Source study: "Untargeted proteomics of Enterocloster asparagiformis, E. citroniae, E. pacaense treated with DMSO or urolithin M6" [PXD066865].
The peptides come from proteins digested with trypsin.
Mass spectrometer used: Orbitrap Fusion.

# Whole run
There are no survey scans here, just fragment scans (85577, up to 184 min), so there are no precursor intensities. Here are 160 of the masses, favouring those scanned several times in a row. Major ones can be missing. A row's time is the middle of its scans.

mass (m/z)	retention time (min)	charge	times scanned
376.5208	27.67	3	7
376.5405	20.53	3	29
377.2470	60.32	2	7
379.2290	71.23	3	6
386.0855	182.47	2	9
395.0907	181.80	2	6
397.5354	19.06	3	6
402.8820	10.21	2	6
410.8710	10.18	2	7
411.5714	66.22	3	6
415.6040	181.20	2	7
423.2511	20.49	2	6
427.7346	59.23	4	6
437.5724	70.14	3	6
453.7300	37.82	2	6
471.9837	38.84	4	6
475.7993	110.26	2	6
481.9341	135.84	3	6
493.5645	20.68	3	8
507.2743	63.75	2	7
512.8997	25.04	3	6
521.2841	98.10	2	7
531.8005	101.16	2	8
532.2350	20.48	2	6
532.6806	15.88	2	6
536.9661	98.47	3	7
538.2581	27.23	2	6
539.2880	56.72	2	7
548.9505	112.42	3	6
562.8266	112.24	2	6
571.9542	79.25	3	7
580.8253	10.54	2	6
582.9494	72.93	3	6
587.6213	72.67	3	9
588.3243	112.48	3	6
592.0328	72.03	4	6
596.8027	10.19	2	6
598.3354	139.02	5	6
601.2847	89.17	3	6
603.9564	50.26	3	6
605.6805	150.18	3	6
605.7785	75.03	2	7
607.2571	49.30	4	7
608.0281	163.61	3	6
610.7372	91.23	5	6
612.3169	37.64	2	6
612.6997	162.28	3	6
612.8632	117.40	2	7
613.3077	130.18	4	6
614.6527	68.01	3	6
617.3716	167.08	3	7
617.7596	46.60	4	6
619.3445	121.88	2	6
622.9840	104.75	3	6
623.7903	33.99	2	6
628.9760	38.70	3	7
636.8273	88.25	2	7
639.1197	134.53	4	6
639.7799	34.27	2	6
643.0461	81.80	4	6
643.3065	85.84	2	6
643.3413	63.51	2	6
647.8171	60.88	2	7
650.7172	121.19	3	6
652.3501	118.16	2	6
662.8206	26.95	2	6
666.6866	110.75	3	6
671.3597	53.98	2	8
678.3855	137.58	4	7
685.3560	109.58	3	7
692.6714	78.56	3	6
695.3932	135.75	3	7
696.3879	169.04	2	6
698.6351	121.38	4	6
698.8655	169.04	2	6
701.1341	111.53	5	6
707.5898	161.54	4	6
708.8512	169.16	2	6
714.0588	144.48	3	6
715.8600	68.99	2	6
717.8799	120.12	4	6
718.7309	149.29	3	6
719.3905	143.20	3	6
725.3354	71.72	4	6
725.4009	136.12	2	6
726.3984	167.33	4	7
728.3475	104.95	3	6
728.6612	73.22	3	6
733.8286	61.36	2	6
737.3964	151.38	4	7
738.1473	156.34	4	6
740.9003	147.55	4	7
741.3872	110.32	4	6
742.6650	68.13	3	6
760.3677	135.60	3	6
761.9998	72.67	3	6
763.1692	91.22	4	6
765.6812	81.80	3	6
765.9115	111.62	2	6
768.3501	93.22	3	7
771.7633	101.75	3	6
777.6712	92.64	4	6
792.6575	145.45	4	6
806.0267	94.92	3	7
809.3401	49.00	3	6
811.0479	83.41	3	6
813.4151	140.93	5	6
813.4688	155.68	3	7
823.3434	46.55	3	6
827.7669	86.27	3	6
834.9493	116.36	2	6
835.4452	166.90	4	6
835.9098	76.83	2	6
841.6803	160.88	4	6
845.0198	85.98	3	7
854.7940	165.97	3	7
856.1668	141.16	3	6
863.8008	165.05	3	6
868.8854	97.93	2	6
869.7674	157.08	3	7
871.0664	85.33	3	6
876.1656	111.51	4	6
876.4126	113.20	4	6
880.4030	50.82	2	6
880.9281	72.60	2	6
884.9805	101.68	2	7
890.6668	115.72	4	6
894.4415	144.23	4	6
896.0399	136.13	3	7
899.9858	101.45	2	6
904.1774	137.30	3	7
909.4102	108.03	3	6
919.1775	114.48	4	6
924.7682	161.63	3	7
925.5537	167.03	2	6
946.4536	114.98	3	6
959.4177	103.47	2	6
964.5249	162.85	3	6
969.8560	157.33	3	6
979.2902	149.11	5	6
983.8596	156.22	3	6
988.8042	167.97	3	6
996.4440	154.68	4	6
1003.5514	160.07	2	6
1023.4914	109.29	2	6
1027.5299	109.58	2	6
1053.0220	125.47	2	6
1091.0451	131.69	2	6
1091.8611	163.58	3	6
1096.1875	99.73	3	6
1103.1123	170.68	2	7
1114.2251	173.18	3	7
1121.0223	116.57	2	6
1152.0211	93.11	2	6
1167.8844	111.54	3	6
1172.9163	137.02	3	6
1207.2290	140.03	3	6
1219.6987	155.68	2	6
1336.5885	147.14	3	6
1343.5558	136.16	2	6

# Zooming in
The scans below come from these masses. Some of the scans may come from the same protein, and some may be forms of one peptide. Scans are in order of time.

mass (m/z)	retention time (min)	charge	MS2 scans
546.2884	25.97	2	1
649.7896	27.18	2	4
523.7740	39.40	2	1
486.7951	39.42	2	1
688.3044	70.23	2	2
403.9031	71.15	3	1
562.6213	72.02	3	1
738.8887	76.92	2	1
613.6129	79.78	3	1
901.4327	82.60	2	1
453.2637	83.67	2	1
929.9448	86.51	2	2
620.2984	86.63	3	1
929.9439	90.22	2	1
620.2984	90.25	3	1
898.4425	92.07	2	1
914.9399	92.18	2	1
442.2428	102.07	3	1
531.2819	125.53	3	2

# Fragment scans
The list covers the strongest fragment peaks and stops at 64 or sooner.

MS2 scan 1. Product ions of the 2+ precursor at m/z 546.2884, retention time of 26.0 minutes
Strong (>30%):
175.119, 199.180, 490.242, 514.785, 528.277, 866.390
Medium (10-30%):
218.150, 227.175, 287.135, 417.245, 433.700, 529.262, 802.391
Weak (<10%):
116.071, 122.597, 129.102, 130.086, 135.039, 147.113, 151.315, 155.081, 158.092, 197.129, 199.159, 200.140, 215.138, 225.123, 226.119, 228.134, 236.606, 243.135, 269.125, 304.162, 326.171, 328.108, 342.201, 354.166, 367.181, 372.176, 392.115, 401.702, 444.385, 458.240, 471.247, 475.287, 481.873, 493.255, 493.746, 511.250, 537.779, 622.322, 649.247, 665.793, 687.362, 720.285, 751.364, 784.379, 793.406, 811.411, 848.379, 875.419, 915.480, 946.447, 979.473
Fragment ions: -
Putative peptide: not identified
Several fragments fit a peptide of similar m/z: IIDEM[Oxidation]KEAK [z=2] - 147.113: y1, 218.150: y2, 227.175: b2, 342.201: b3, 471.247: b4, 475.287: y4, 622.322: y5, 751.364: y6, 866.390: y7, 875.419: b7, 979.473: y8

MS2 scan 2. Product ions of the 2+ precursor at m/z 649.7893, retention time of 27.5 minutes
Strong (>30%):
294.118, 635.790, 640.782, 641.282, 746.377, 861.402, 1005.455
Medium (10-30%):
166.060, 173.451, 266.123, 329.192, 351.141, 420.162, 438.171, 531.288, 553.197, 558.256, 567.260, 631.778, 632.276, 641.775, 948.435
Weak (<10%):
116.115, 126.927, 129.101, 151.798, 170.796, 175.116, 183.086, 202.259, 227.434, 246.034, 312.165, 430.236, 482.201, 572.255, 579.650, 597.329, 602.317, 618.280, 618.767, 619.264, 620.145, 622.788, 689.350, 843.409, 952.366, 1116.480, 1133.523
Fragment ions: -
Putative peptide: no peptide assigned

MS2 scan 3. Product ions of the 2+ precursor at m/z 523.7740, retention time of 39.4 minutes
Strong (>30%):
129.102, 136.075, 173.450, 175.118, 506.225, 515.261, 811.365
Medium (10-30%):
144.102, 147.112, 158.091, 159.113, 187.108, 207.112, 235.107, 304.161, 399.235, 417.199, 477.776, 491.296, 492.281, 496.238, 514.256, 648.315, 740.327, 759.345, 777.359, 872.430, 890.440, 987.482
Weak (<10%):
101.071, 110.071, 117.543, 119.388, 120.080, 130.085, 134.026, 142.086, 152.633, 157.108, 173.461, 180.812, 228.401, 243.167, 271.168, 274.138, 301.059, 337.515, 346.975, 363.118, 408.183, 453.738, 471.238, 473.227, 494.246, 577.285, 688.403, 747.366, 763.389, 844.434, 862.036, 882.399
Fragment ions: 175.118: y1 +R, 648.315: y5, 777.359: y6 +E, 890.440: y7 +I, 399.235: b3 +RIE, 759.345: b6 +QAC[+58.0055], 872.430: b7 +I, 157.108: y1-H2O, 158.091: y1-NH3, 844.434: a7, 515.261: p-NH3(2+), 101.071: imm Q
Putative peptide: RIEQAC[+58.0055]IR
Confidence: 85%
Protein: Pyridoxal phosphate homeostasis protein (WMQ36_10635, A0ABV1D623, Enterocloster hominis)

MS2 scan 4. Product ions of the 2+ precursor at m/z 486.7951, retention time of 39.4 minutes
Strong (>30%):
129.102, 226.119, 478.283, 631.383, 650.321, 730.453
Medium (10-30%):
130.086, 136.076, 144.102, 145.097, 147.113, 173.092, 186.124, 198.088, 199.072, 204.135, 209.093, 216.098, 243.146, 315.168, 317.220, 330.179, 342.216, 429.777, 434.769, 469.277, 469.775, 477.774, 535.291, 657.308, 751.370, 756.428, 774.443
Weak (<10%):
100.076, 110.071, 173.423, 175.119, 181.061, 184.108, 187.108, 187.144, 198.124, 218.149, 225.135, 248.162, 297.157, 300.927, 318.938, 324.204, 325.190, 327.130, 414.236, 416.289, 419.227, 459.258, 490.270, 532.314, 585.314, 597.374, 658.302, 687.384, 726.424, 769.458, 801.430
Fragment ions: 147.113: y1 +K, 204.135: y2 +G, 317.220: y3 +L, 416.289: y4 +V, 631.383: y6 +SQ, 730.453: y7 +V, 429.777: y8(2+) +K, 243.146: b2 +NK, 342.216: b3 +V, 769.458: b7, 129.102: y1-H2O, 130.086: y1-NH3, 186.124: y2-H2O, 187.108: y2-NH3, 225.135: b2-H2O, 226.119: b2-NH3, 324.204: b3-H2O, 325.190: b3-NH3, 478.283: p-NH3(2+), 297.157: internal VSQ-H2O, 315.168: internal VSQ, 414.236: internal VSQV
Putative peptide: NKVSQVLGK
Confidence: 99%
Protein: Pyridoxal phosphate homeostasis protein (WMQ36_10635, A0ABV1D623, Enterocloster hominis)

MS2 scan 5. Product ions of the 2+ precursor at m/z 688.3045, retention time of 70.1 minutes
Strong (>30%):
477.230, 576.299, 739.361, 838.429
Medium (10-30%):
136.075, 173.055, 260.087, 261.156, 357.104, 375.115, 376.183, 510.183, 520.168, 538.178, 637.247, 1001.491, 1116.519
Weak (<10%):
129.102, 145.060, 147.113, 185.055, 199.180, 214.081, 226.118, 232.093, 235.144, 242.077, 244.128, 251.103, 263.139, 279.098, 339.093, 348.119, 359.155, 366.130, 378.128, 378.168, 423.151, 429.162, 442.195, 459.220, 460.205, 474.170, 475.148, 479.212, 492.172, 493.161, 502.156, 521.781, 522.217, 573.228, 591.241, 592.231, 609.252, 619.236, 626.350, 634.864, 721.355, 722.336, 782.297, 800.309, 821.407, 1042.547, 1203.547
Fragment ions: 147.113: y1 +K, 261.156: y2 +N, 376.183: y3 +D, 477.230: y4 +T, 576.299: y5 +V, 739.361: y6 +Y, 838.429: y7 +V, 1001.491: y8 +Y, 1116.519: y9 +D, 1203.547: y10 +S, 173.055: b2 +DG, 260.087: b3 +S, 375.115: b4 +D, 538.178: b5 +Y, 637.247: b6 +V, 800.309: b7 +Y, 129.102: y1-H2O, 244.128: y2-NH3, 359.155: y3-NH3, 459.220: y4-H2O, 460.205: y4-NH3, 721.355: y6-H2O, 722.336: y6-NH3, 821.407: y7-NH3, 242.077: b3-H2O, 357.104: b4-H2O, 520.168: b5-H2O, 619.236: b6-H2O, 782.297: b7-H2O, 145.060: a2, 232.093: a3, 510.183: a5, 609.252: a6, 235.144: internal YV-CO, 251.103: internal DY-CO, 263.139: internal YV, 279.098: internal DY, 348.119: internal SDY-H2O, 366.130: internal SDY, 378.168: internal DYV, 423.151: internal GSDY, 479.212: internal YVTD, 136.075: imm Y
Putative peptide: DGSDYVYVTDNK
Confidence: 99%
Protein: Glucan-binding YG repeat protein (ABID13_002364, A0ABV2FXG7, Enterocloster citroniae)

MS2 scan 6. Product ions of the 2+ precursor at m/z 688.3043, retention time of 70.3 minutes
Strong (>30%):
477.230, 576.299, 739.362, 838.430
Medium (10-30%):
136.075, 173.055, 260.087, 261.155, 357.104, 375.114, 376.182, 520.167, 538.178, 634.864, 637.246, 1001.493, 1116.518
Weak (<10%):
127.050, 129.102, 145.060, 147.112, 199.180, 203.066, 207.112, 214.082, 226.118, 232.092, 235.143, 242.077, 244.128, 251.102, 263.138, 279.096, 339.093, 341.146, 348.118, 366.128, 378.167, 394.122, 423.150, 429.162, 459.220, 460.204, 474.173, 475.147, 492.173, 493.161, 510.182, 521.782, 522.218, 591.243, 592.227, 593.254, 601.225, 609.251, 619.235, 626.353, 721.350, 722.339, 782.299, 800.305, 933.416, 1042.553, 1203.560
Same precursor as scan 5 and at about the same time. The peaks in common include that scan's y3, y4, y5, y6, y7, y8, y9 and y10.
Fragment ions: 147.112: y1 +K, 261.155: y2 +N, 376.182: y3 +D, 477.230: y4 +T, 576.299: y5 +V, 739.362: y6 +Y, 838.430: y7 +V, 1001.493: y8 +Y, 1116.518: y9 +D, 1203.560: y10 +S, 173.055: b2 +DG, 260.087: b3 +S, 375.114: b4 +D, 538.178: b5 +Y, 637.246: b6 +V, 800.305: b7 +Y, 129.102: y1-H2O, 244.128: y2-NH3, 459.220: y4-H2O, 460.204: y4-NH3, 721.350: y6-H2O, 722.339: y6-NH3, 242.077: b3-H2O, 357.104: b4-H2O, 520.167: b5-H2O, 619.235: b6-H2O, 782.299: b7-H2O, 145.060: a2, 232.092: a3, 510.182: a5, 609.251: a6, 203.066: internal SD, 235.143: internal YV-CO, 251.102: internal DY-CO, 263.138: internal YV, 279.096: internal DY, 348.118: internal SDY-H2O, 366.128: internal SDY, 378.167: internal DYV, 423.150: internal GSDY, 136.075: imm Y
Putative peptide: DGSDYVYVTDNK
Confidence: 99%
Protein: Glucan-binding YG repeat protein (ABID13_002364, A0ABV2FXG7, Enterocloster citroniae)

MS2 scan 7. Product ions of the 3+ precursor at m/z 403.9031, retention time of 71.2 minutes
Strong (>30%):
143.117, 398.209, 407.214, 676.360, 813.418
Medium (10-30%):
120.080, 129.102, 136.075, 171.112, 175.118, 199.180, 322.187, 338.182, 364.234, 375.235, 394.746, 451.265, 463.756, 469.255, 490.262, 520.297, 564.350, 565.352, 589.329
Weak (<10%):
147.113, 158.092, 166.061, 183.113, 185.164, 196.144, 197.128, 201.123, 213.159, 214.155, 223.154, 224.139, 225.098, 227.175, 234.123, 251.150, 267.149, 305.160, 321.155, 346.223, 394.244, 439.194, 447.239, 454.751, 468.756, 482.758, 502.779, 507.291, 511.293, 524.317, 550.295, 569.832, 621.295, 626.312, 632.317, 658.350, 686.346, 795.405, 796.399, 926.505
Fragment ions: 175.118: y1 +R, 375.235: y3 +SL, 490.262: y4 +D, 589.329: y5 +V, 676.360: y6 +S, 813.418: y7 +H, 407.214: y7(2+), 926.505: y8 +I, 463.756: y8(2+), 520.297: y9(2+) +L, 569.832: y10(2+) +V, 171.112: b2 +AV, 158.092: y1-NH3, 658.350: y6-H2O, 795.405: y7-H2O, 796.399: y7-NH3, 398.209: y7-H2O(2+), 454.751: y8-H2O(2+), 511.293: y9-H2O(2+), 143.117: a2, 183.113: internal SL-H2O, 185.164: internal VL-CO, 199.180: internal LI-CO, 201.123: internal SL, 213.159: internal VL, 223.154: internal IH-CO, 225.098: internal HS, 227.175: internal LI, 251.150: internal IH, 338.182: internal IHS, 364.234: internal LIH, 439.194: internal HSVD, 451.265: internal LIHS
Putative peptide: AVLIHSVDSLR
Confidence: 99%
Protein: Pyridoxal phosphate homeostasis protein (WMQ36_10635, A0ABV1D623, Enterocloster hominis)

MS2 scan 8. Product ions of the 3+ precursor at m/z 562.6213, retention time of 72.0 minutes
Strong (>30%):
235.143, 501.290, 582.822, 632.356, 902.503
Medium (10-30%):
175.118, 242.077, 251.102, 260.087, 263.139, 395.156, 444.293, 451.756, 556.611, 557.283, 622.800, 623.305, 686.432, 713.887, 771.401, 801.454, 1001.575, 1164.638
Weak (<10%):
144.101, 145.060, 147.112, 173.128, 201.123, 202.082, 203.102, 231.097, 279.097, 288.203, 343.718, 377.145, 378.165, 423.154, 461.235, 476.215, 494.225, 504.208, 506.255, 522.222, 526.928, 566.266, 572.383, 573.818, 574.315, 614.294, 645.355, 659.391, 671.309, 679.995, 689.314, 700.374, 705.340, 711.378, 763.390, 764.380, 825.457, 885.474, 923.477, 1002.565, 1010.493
Fragment ions: 175.118: y1 +R, 288.203: y2 +I, 444.293: y4 +GV, 572.383: y5 +K, 686.432: y6 +N, 343.718: y6(2+), 801.454: y7 +D, 902.503: y8 +T, 451.756: y8(2+), 1001.575: y9 +V, 501.290: y9(2+), 1164.638: y10 +Y, 582.822: y10(2+), 632.356: y11(2+) +V, 713.887: y12(2+) +Y, 771.401: y13(2+) +D, 145.060: b2 +GS, 260.087: b3 +D, 423.154: b4 +Y, 522.222: b5 +V, 885.474: y8-NH3, 573.818: y10-H2O(2+), 574.315: y10-NH3(2+), 242.077: b3-H2O, 504.208: b5-H2O, 395.156: a4, 494.225: a5, 173.128: internal VT-CO, 201.123: internal VT, 235.143: internal YV-CO, 251.102: internal DY-CO, 263.139: internal YV, 279.097: internal DY, 378.165: internal DYV
Putative peptide: GSDYVYVTDNKGVIR
Confidence: 99%
Protein: Glucan-binding YG repeat protein (ABID13_002364, A0ABV2FXG7, Enterocloster citroniae)

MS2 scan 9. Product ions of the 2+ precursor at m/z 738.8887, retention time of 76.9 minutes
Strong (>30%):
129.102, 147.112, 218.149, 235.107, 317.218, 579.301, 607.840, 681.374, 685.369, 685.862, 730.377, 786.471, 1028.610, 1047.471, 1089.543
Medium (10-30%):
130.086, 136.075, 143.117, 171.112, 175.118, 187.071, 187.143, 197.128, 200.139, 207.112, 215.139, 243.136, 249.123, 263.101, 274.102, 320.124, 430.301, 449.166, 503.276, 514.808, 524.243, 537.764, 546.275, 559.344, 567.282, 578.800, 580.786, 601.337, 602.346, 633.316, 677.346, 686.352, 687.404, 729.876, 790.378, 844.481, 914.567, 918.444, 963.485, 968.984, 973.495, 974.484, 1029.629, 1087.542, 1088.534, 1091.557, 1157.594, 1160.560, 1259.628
Fragment ions: 147.112: y1 +K, 218.149: y2 +A, 317.218: y3 +V, 430.301: y4 +I, 559.344: y5 +E, 687.404: y6 +Q, 786.471: y7 +V, 914.567: y8 +K, 1028.610: y9 +N, 514.808: y9(2+), 607.840: y11(2+) +GE, 681.374: y12(2+) +F, 263.101: b2 +DF, 320.124: b3 +G, 449.166: b4 +E, 790.378: b7 +NKV, 1047.471: b9 +QE, 524.243: b9(2+), 1160.560: b10 +I, 580.786: b10(2+), 1259.628: b11 +V, 129.102: y1-H2O, 130.086: y1-NH3, 200.139: y2-H2O, 235.107: a2, 729.876: p-H2O(2+), 730.377: p-NH3(2+), 143.117: internal VA-CO, 171.112: internal VA, 187.071: internal GE
Putative peptide: DFGENKVQEIVAK
Confidence: 99%
Protein: Pyridoxal phosphate homeostasis protein (WMQ36_10635, A0ABV1D623, Enterocloster hominis)

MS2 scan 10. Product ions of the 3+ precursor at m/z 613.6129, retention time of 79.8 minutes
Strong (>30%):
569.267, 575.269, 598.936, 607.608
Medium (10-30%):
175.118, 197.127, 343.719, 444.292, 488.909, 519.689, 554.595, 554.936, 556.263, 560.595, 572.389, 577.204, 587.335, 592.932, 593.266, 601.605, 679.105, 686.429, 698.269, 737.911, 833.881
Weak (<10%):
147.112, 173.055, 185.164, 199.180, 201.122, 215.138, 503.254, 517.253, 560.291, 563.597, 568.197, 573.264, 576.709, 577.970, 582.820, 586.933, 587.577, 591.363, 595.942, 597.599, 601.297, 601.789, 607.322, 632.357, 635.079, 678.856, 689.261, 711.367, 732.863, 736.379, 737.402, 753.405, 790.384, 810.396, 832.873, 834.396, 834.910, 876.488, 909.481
Compared with scan 8, this peptide measures about 152.97 Da heavier. Recurring here: scan 8's y1, y4, y5, y6, y6(2+), y10(2+) and y11(2+). Shifted by that mass, divided by the ion's charge: scan 8's y12(2+) to 790.384 (y13(2+) here).
Fragment ions: 175.118: y1 +R, 444.292: y4 +GVI, 572.389: y5 +K, 686.429: y6 +N, 343.719: y6(2+), 582.820: y10(2+), 632.357: y11(2+) +V, 790.384: y13(2+) +D[Cation:Ca]Y, 833.881: y14(2+) +S, 556.263: y14(3+), 575.269: y15(3+) +G, 173.055: b2 +DG, 698.269: b12(2+), 689.261: b12-H2O(2+), 607.608: p-H2O(3+)
Putative peptide: DGSDYVYVTDNKGVIR + a calcium ion in place of two protons (+37.947 Da) (site open)
Confidence: 90%
Protein: Glucan-binding YG repeat protein (ABID13_002364, A0ABV2FXG7, Enterocloster citroniae)

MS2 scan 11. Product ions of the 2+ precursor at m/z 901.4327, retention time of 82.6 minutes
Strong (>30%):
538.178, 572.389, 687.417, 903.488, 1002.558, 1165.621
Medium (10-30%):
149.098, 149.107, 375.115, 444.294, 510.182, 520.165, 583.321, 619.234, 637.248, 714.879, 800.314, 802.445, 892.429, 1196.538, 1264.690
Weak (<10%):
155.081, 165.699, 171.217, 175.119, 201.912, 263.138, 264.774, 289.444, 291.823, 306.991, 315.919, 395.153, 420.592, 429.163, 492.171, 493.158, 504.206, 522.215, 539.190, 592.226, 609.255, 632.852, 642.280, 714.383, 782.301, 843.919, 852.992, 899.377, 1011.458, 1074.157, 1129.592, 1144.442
Against scan 10, this peptide measures about 36.97 Da lighter. Shared peaks include scan 10's y1, y4 and y5.
Fragment ions: 175.119: y1 +R, 444.294: y4 +GVI, 572.389: y5 +K, 687.417: y6 +N[Deamidated], 802.445: y7 +D, 903.488: y8 +T, 1002.558: y9 +V, 1165.621: y10 +Y, 583.321: y10(2+), 1264.690: y11 +V, 632.852: y11(2+), 714.383: y12(2+) +Y, 843.919: y15(2+) +GSD, 375.115: b4, 538.178: b5 +Y, 637.248: b6 +V, 800.314: b7 +Y, 899.377: b8 +V, 520.165: b5-H2O, 619.234: b6-H2O, 782.301: b7-H2O, 510.182: a5, 609.255: a6, 892.429: p-H2O(2+), 263.138: internal YV
Putative peptide: DGSDYVYVTDN[Deamidated]KGVIR
Confidence: 99%
Protein: Glucan-binding YG repeat protein (ABID13_002364, A0ABV2FXG7, Enterocloster citroniae)

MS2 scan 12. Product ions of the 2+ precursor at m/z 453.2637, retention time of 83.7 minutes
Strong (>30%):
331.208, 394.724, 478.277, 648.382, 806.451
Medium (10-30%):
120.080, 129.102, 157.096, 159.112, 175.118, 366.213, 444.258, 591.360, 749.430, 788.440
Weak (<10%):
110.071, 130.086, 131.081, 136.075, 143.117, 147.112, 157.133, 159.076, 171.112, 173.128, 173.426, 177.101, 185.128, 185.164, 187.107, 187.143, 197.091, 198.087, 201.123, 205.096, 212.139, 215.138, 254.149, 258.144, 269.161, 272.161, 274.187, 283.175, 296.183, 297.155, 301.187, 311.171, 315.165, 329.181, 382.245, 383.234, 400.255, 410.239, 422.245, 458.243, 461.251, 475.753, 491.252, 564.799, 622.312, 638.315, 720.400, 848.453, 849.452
Fragment ions: 175.118: y1 +R, 274.187: y2 +V, 331.208: y3 +G, 478.277: y4 +F, 591.360: y5 +I, 296.183: y5(2+), 648.382: y6 +G, 749.430: y7 +T, 806.451: y8 +G, 157.096: b2 +VG, 258.144: b3 +T, 315.165: b4 +G, 461.251: y4-NH3, 366.213: y7-H2O(2+), 788.440: y8-H2O, 394.724: y8-H2O(2+), 297.155: b4-H2O, 410.239: b5-H2O, 129.102: a2, 444.258: p-H2O(2+), 131.081: internal GT-CO, 143.117: internal GI-CO, 159.076: internal GT, 171.112: internal GI, 177.101: internal FG-CO, 205.096: internal FG, 254.149: internal TGI-H2O, 272.161: internal TGI, 329.181: internal GTGI, 120.080: imm F
Putative peptide: VGTGIFGVR
Confidence: 99%
Protein: Pyridoxal phosphate homeostasis protein (WMQ36_10635, A0ABV1D623, Enterocloster hominis)

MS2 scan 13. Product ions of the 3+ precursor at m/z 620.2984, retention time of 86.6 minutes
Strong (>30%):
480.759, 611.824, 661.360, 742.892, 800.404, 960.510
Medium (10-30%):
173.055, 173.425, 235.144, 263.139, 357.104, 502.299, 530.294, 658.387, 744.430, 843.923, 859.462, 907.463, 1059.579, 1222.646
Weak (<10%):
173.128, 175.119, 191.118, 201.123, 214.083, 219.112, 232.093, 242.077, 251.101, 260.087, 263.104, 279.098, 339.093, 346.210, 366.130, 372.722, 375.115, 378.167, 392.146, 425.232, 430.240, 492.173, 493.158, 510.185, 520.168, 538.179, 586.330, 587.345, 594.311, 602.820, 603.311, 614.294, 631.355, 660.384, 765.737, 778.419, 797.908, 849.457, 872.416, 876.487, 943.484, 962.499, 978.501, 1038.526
Fragment ions: -
Putative peptide: not identified

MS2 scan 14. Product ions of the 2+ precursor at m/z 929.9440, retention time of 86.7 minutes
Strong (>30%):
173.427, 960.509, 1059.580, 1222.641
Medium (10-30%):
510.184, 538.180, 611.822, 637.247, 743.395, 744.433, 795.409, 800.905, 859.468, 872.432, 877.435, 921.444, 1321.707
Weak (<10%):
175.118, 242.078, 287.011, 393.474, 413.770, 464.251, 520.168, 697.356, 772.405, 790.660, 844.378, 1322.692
Compared with scan 11, this peptide measures about 57.02 Da heavier. Recurring here: that scan's b5, b6 and y1. Moved by the same mass: scan 11's y6 to 744.433, y7 to 859.468, y8 to 960.509, y9 to 1059.580, y10 to 1222.641.
Fragment ions: 175.118: y1 +R, 744.433: y6, 859.468: y7 +D, 960.509: y8 +T, 1059.580: y9 +V, 1222.641: y10 +Y, 611.822: y10(2+), 1321.707: y11 +V, 872.432: y15(2+), 538.180: b5, 637.247: b6 +V, 242.078: b3-H2O, 520.168: b5-H2O, 510.184: a5
Putative peptide: DGSDYVYVTDNK[Carboxymethyl]GVIR
Confidence: 70%
Protein: Glucan-binding YG repeat protein (ABID13_002364, A0ABV2FXG7, Enterocloster citroniae), if the peptide is right

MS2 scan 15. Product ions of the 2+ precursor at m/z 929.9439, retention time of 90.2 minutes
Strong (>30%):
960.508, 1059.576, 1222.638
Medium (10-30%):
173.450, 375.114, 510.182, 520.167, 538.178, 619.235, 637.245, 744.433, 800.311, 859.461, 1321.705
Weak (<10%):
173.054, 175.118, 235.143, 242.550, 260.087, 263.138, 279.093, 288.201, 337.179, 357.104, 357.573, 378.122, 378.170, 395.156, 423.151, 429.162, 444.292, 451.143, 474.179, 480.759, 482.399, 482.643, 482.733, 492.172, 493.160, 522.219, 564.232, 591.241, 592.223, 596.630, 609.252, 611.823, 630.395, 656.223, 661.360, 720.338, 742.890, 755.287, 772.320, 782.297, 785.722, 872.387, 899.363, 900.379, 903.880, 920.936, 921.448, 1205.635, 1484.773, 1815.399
Relative to scan 10, this peptide measures about 20.06 Da heavier. Recurring here: that scan's b2, y1 and y4.
Fragment ions: 175.118: y1 +R, 288.201: y2 +I, 444.292: y4 +GV, 630.395: y5 +K[Carboxymethyl], 744.433: y6 +N, 859.461: y7 +D, 960.508: y8 +T, 480.759: y8(2+), 1059.576: y9 +V, 1222.638: y10 +Y, 611.823: y10(2+), 1321.705: y11 +V, 661.360: y11(2+), 1484.773: y12 +Y, 742.890: y12(2+), 173.054: b2 +DG, 260.087: b3 +S, 375.114: b4 +D, 538.178: b5 +Y, 637.245: b6 +V, 800.311: b7 +Y, 357.104: b4-H2O, 520.167: b5-H2O, 619.235: b6-H2O, 782.297: b7-H2O, 510.182: a5, 609.252: a6, 920.936: p-H2O(2+), 235.143: internal YV-CO, 263.138: internal YV, 423.151: internal GSDY
Putative peptide: DGSDYVYVTDNK[Carboxymethyl]GVIR
Confidence: 75%
Protein: Glucan-binding YG repeat protein (ABID13_002364, A0ABV2FXG7, Enterocloster citroniae), if the peptide is right

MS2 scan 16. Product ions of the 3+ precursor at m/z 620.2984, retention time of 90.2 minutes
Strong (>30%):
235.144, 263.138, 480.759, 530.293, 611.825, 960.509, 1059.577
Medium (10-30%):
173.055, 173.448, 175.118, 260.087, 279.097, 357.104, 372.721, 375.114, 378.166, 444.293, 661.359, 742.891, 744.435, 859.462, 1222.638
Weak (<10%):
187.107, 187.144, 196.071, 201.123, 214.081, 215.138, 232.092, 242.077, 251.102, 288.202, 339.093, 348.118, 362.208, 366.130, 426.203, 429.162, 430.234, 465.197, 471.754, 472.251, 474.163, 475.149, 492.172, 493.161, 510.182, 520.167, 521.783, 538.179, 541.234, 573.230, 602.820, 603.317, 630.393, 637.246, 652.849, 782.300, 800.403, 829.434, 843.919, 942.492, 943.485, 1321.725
Against scan 10, the neutral mass is about 20.06 Da heavier. Shared peaks include that scan's b2, y1 and y4. Moved by the same mass, divided by the ion's charge: that scan's y13(2+) to 800.403, y14(2+) to 843.919.
Fragment ions: 175.118: y1 +R, 288.202: y2 +I, 444.293: y4 +GV, 630.393: y5 +K[Carboxymethyl], 744.435: y6 +N, 372.721: y6(2+), 859.462: y7 +D, 430.234: y7(2+), 960.509: y8 +T, 480.759: y8(2+), 1059.577: y9 +V, 530.293: y9(2+), 1222.638: y10 +Y, 611.825: y10(2+), 661.359: y11(2+) +V, 742.891: y12(2+) +Y, 800.403: y13(2+) +D, 843.919: y14(2+) +S, 173.055: b2 +DG, 260.087: b3 +S, 375.114: b4 +D, 538.179: b5 +Y, 637.246: b6 +V, 942.492: y8-H2O, 943.485: y8-NH3, 471.754: y8-H2O(2+), 521.783: y9-NH3(2+), 602.820: y10-H2O(2+), 652.849: y11-NH3(2+), 242.077: b3-H2O, 357.104: b4-H2O, 520.167: b5-H2O, 782.300: b7-H2O, 232.092: a3, 510.182: a5, 201.123: internal VT, 235.144: internal YV-CO, 251.102: internal DY-CO, 263.138: internal YV, 279.097: internal DY, 348.118: internal SDY-H2O, 362.208: internal VYV, 366.130: internal SDY, 378.166: internal DYV, 426.203: internal YVY, 465.197: internal SDYV, 603.317: y10-H2O(2+) 13C
Putative peptide: DGSDYVYVTDNK[Carboxymethyl]GVIR
Confidence: 75%
Protein: Glucan-binding YG repeat protein (ABID13_002364, A0ABV2FXG7, Enterocloster citroniae), if the peptide is right

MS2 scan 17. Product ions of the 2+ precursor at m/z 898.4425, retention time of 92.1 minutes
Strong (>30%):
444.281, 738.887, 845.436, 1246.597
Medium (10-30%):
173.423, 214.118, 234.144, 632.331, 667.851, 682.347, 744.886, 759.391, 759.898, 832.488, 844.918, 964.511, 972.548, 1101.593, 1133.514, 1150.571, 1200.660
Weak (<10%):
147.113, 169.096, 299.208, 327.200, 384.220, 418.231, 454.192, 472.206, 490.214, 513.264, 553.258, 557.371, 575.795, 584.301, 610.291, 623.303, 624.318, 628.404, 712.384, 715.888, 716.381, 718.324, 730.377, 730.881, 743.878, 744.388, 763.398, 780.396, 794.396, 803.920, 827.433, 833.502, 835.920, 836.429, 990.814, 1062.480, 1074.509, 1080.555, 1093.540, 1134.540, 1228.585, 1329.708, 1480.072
Fragment ions: -
Putative peptide: no confident match

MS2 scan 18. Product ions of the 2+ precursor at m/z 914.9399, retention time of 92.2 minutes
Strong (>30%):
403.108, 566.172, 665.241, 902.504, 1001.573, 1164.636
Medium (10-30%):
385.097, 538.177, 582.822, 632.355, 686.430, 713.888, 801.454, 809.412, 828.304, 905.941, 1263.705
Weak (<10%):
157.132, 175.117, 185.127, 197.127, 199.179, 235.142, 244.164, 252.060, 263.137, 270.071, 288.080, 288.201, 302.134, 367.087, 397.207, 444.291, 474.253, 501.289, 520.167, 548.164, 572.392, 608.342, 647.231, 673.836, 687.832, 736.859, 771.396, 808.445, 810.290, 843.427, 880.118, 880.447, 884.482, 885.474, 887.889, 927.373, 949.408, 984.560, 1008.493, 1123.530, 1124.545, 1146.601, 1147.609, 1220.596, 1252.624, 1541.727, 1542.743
Compared with scan 10, the neutral mass is about 9.95 Da lighter. Shared peaks include that scan's y1, y4, y5, y6, y10(2+) and y11(2+).
Fragment ions: 175.117: y1 +R, 288.201: y2 +I, 444.291: y4 +GV, 572.392: y5 +K, 686.430: y6 +N, 801.454: y7 +D, 902.504: y8 +T, 1001.573: y9 +V, 501.289: y9(2+), 1164.636: y10 +Y, 582.822: y10(2+), 1263.705: y11 +V, 632.355: y11(2+), 713.888: y12(2+) +Y, 771.396: y13(2+) +D, 843.427: y15(2+) +GS, 288.080: b3 +[Formyl]-DGS, 403.108: b4 +D, 566.172: b5 +Y, 665.241: b6 +V, 828.304: b7 +Y, 927.373: b8 +V, 885.474: y8-NH3, 1147.609: y10-NH3, 270.071: b3-H2O, 385.097: b4-H2O, 548.164: b5-H2O, 647.231: b6-H2O, 810.290: b7-H2O, 538.177: a5, 235.142: internal YV-CO, 263.137: internal YV
Putative peptide: [Formyl]-DGSDYVYVTDNKGVIR
Confidence: 90%
Protein: Glucan-binding YG repeat protein (ABID13_002364, A0ABV2FXG7, Enterocloster citroniae)

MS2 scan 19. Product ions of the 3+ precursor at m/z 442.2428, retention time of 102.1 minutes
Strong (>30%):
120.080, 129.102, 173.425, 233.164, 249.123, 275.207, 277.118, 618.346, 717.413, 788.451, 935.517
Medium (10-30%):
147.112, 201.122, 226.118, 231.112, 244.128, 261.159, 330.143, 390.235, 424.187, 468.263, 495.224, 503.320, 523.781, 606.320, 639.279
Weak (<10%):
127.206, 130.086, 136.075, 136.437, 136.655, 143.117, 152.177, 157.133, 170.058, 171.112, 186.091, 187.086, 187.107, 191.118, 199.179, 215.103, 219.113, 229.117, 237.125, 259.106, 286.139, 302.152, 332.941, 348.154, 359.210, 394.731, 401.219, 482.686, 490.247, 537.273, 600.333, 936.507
Fragment ions: 147.112: y1 +K, 275.207: y2 +K, 390.235: y3 +D, 503.320: y4 +I, 618.346: y5 +D, 717.413: y6 +V, 359.210: y6(2+), 788.451: y7 +A, 394.731: y7(2+), 935.517: y8 +F, 468.263: y8(2+), 606.320: y10(2+) +FE, 261.159: b2 +LF, 537.273: b4 +EF, 129.102: y1-H2O, 130.086: y1-NH3, 187.107: y3-NH3(2+), 600.333: y5-H2O, 523.781: y9-H2O(2+), 233.164: a2, 143.117: internal AV-CO, 171.112: internal AV, 191.118: internal FA-CO, 201.122: internal DI-CO, 215.103: internal VD, 219.113: internal FA, 229.117: internal DI, 244.128: internal DK, 249.123: internal FE-CO, 259.106: internal FE-H2O, 277.118: internal FE, 286.139: internal AVD, 330.143: internal EFA-H2O, 348.154: internal EFA, 424.187: internal FEF, 495.224: internal FEFA, 120.080: imm F
Putative peptide: LFEFAVDIDKK
Confidence: 99%
Protein: Pyridoxal phosphate homeostasis protein (WMQ36_10635, A0ABV1D623, Enterocloster hominis)

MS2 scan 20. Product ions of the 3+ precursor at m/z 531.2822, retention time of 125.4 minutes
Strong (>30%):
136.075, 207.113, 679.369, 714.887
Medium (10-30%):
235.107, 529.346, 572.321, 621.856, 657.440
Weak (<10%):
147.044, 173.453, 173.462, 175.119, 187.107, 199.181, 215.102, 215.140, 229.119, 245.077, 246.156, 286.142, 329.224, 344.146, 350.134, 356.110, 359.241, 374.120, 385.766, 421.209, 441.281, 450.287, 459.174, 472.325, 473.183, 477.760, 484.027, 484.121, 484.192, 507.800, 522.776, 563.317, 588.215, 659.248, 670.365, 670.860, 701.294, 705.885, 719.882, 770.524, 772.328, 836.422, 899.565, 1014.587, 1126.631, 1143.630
Fragment ions: 175.119: y1 +R, 246.156: y2 +A, 359.241: y3 +L, 472.325: y4 +L, 529.346: y5 +G, 657.440: y6 +K, 329.224: y6(2+), 770.524: y7 +I, 385.766: y7(2+), 899.565: y8 +E, 450.287: y8(2+), 1014.587: y9 +D, 507.800: y9(2+), 1143.630: y10 +E, 572.321: y10(2+), 621.856: y11(2+) +V, 679.369: y12(2+) +D, 714.887: y13(2+) +A, 235.107: b2 +YA, 350.134: b3 +D, 441.281: y8-H2O(2+), 563.317: y10-H2O(2+), 670.365: y12-H2O(2+), 670.860: y12-NH3(2+), 705.885: y13-H2O(2+), 207.113: a2, 187.107: internal DV-CO, 215.102: internal DV, 229.119: internal VE, 245.077: internal ED, 286.142: internal ADV, 344.146: internal DVE, 356.110: internal EDE-H2O, 374.120: internal EDE, 459.174: internal DVED, 136.075: imm Y
Putative peptide: YADVEDEIKGLLAR
Confidence: 99%
Protein: Formiminotransferase-cyclodeaminase (CLOSTASPAR_06790, C0DBY3, [Clostridium] asparagiforme)

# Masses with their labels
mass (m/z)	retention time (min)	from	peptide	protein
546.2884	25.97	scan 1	unassigned	-
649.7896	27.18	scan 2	unassigned	-
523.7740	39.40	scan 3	RIEQAC[+58.0055]IR	Pyridoxal phosphate homeostasis protein (A0ABV1D623)
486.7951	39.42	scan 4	NKVSQVLGK	Pyridoxal phosphate homeostasis protein (A0ABV1D623)
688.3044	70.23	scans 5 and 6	DGSDYVYVTDNK	Glucan-binding YG repeat protein (A0ABV2FXG7)
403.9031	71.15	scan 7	AVLIHSVDSLR	Pyridoxal phosphate homeostasis protein (A0ABV1D623)
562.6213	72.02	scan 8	GSDYVYVTDNKGVIR	Glucan-binding YG repeat protein (A0ABV2FXG7)
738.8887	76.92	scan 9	DFGENKVQEIVAK	Pyridoxal phosphate homeostasis protein (A0ABV1D623)
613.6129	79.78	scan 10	DGSDYVYVTDNKGVIR and a calcium ion in place of two protons (+37.947 Da), position not fixed by the fragments	Glucan-binding YG repeat protein (A0ABV2FXG7)
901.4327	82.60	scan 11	DGSDYVYVTDN[Deamidated]KGVIR	Glucan-binding YG repeat protein (A0ABV2FXG7)
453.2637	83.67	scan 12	VGTGIFGVR	Pyridoxal phosphate homeostasis protein (A0ABV1D623)
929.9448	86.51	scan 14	DGSDYVYVTDNK[Carboxymethyl]GVIR (uncertain)	Glucan-binding YG repeat protein (A0ABV2FXG7), if the peptide is right
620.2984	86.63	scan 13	unassigned	-
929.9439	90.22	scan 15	DGSDYVYVTDNK[Carboxymethyl]GVIR (uncertain)	Glucan-binding YG repeat protein (A0ABV2FXG7), if the peptide is right
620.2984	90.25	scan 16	DGSDYVYVTDNK[Carboxymethyl]GVIR (uncertain)	Glucan-binding YG repeat protein (A0ABV2FXG7), if the peptide is right
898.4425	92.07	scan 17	unassigned	-
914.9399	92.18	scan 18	[Formyl]-DGSDYVYVTDNKGVIR	Glucan-binding YG repeat protein (A0ABV2FXG7)
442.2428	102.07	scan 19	LFEFAVDIDKK	Pyridoxal phosphate homeostasis protein (A0ABV1D623)
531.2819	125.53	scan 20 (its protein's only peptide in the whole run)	YADVEDEIKGLLAR	Formiminotransferase-cyclodeaminase (C0DBY3) (rests on one peptide)

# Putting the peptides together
- Scans 3, 4, 7, 9, 12 and 19: 6 peptides of Pyridoxal phosphate homeostasis protein (WMQ36_10635, A0ABV1D623, Enterocloster hominis). These scans cover residues 12-19, 51-63, 82-101, 177-187 and 218-226 of its 226 residues.
- Scans 5, 6, 8, 10, 11 and 18: 3 peptides of Glucan-binding YG repeat protein (ABID13_002364, A0ABV2FXG7, Enterocloster citroniae). These scans cover residues 562-577 of its 583 residues. Scans 14, 15 and 16 may belong here too.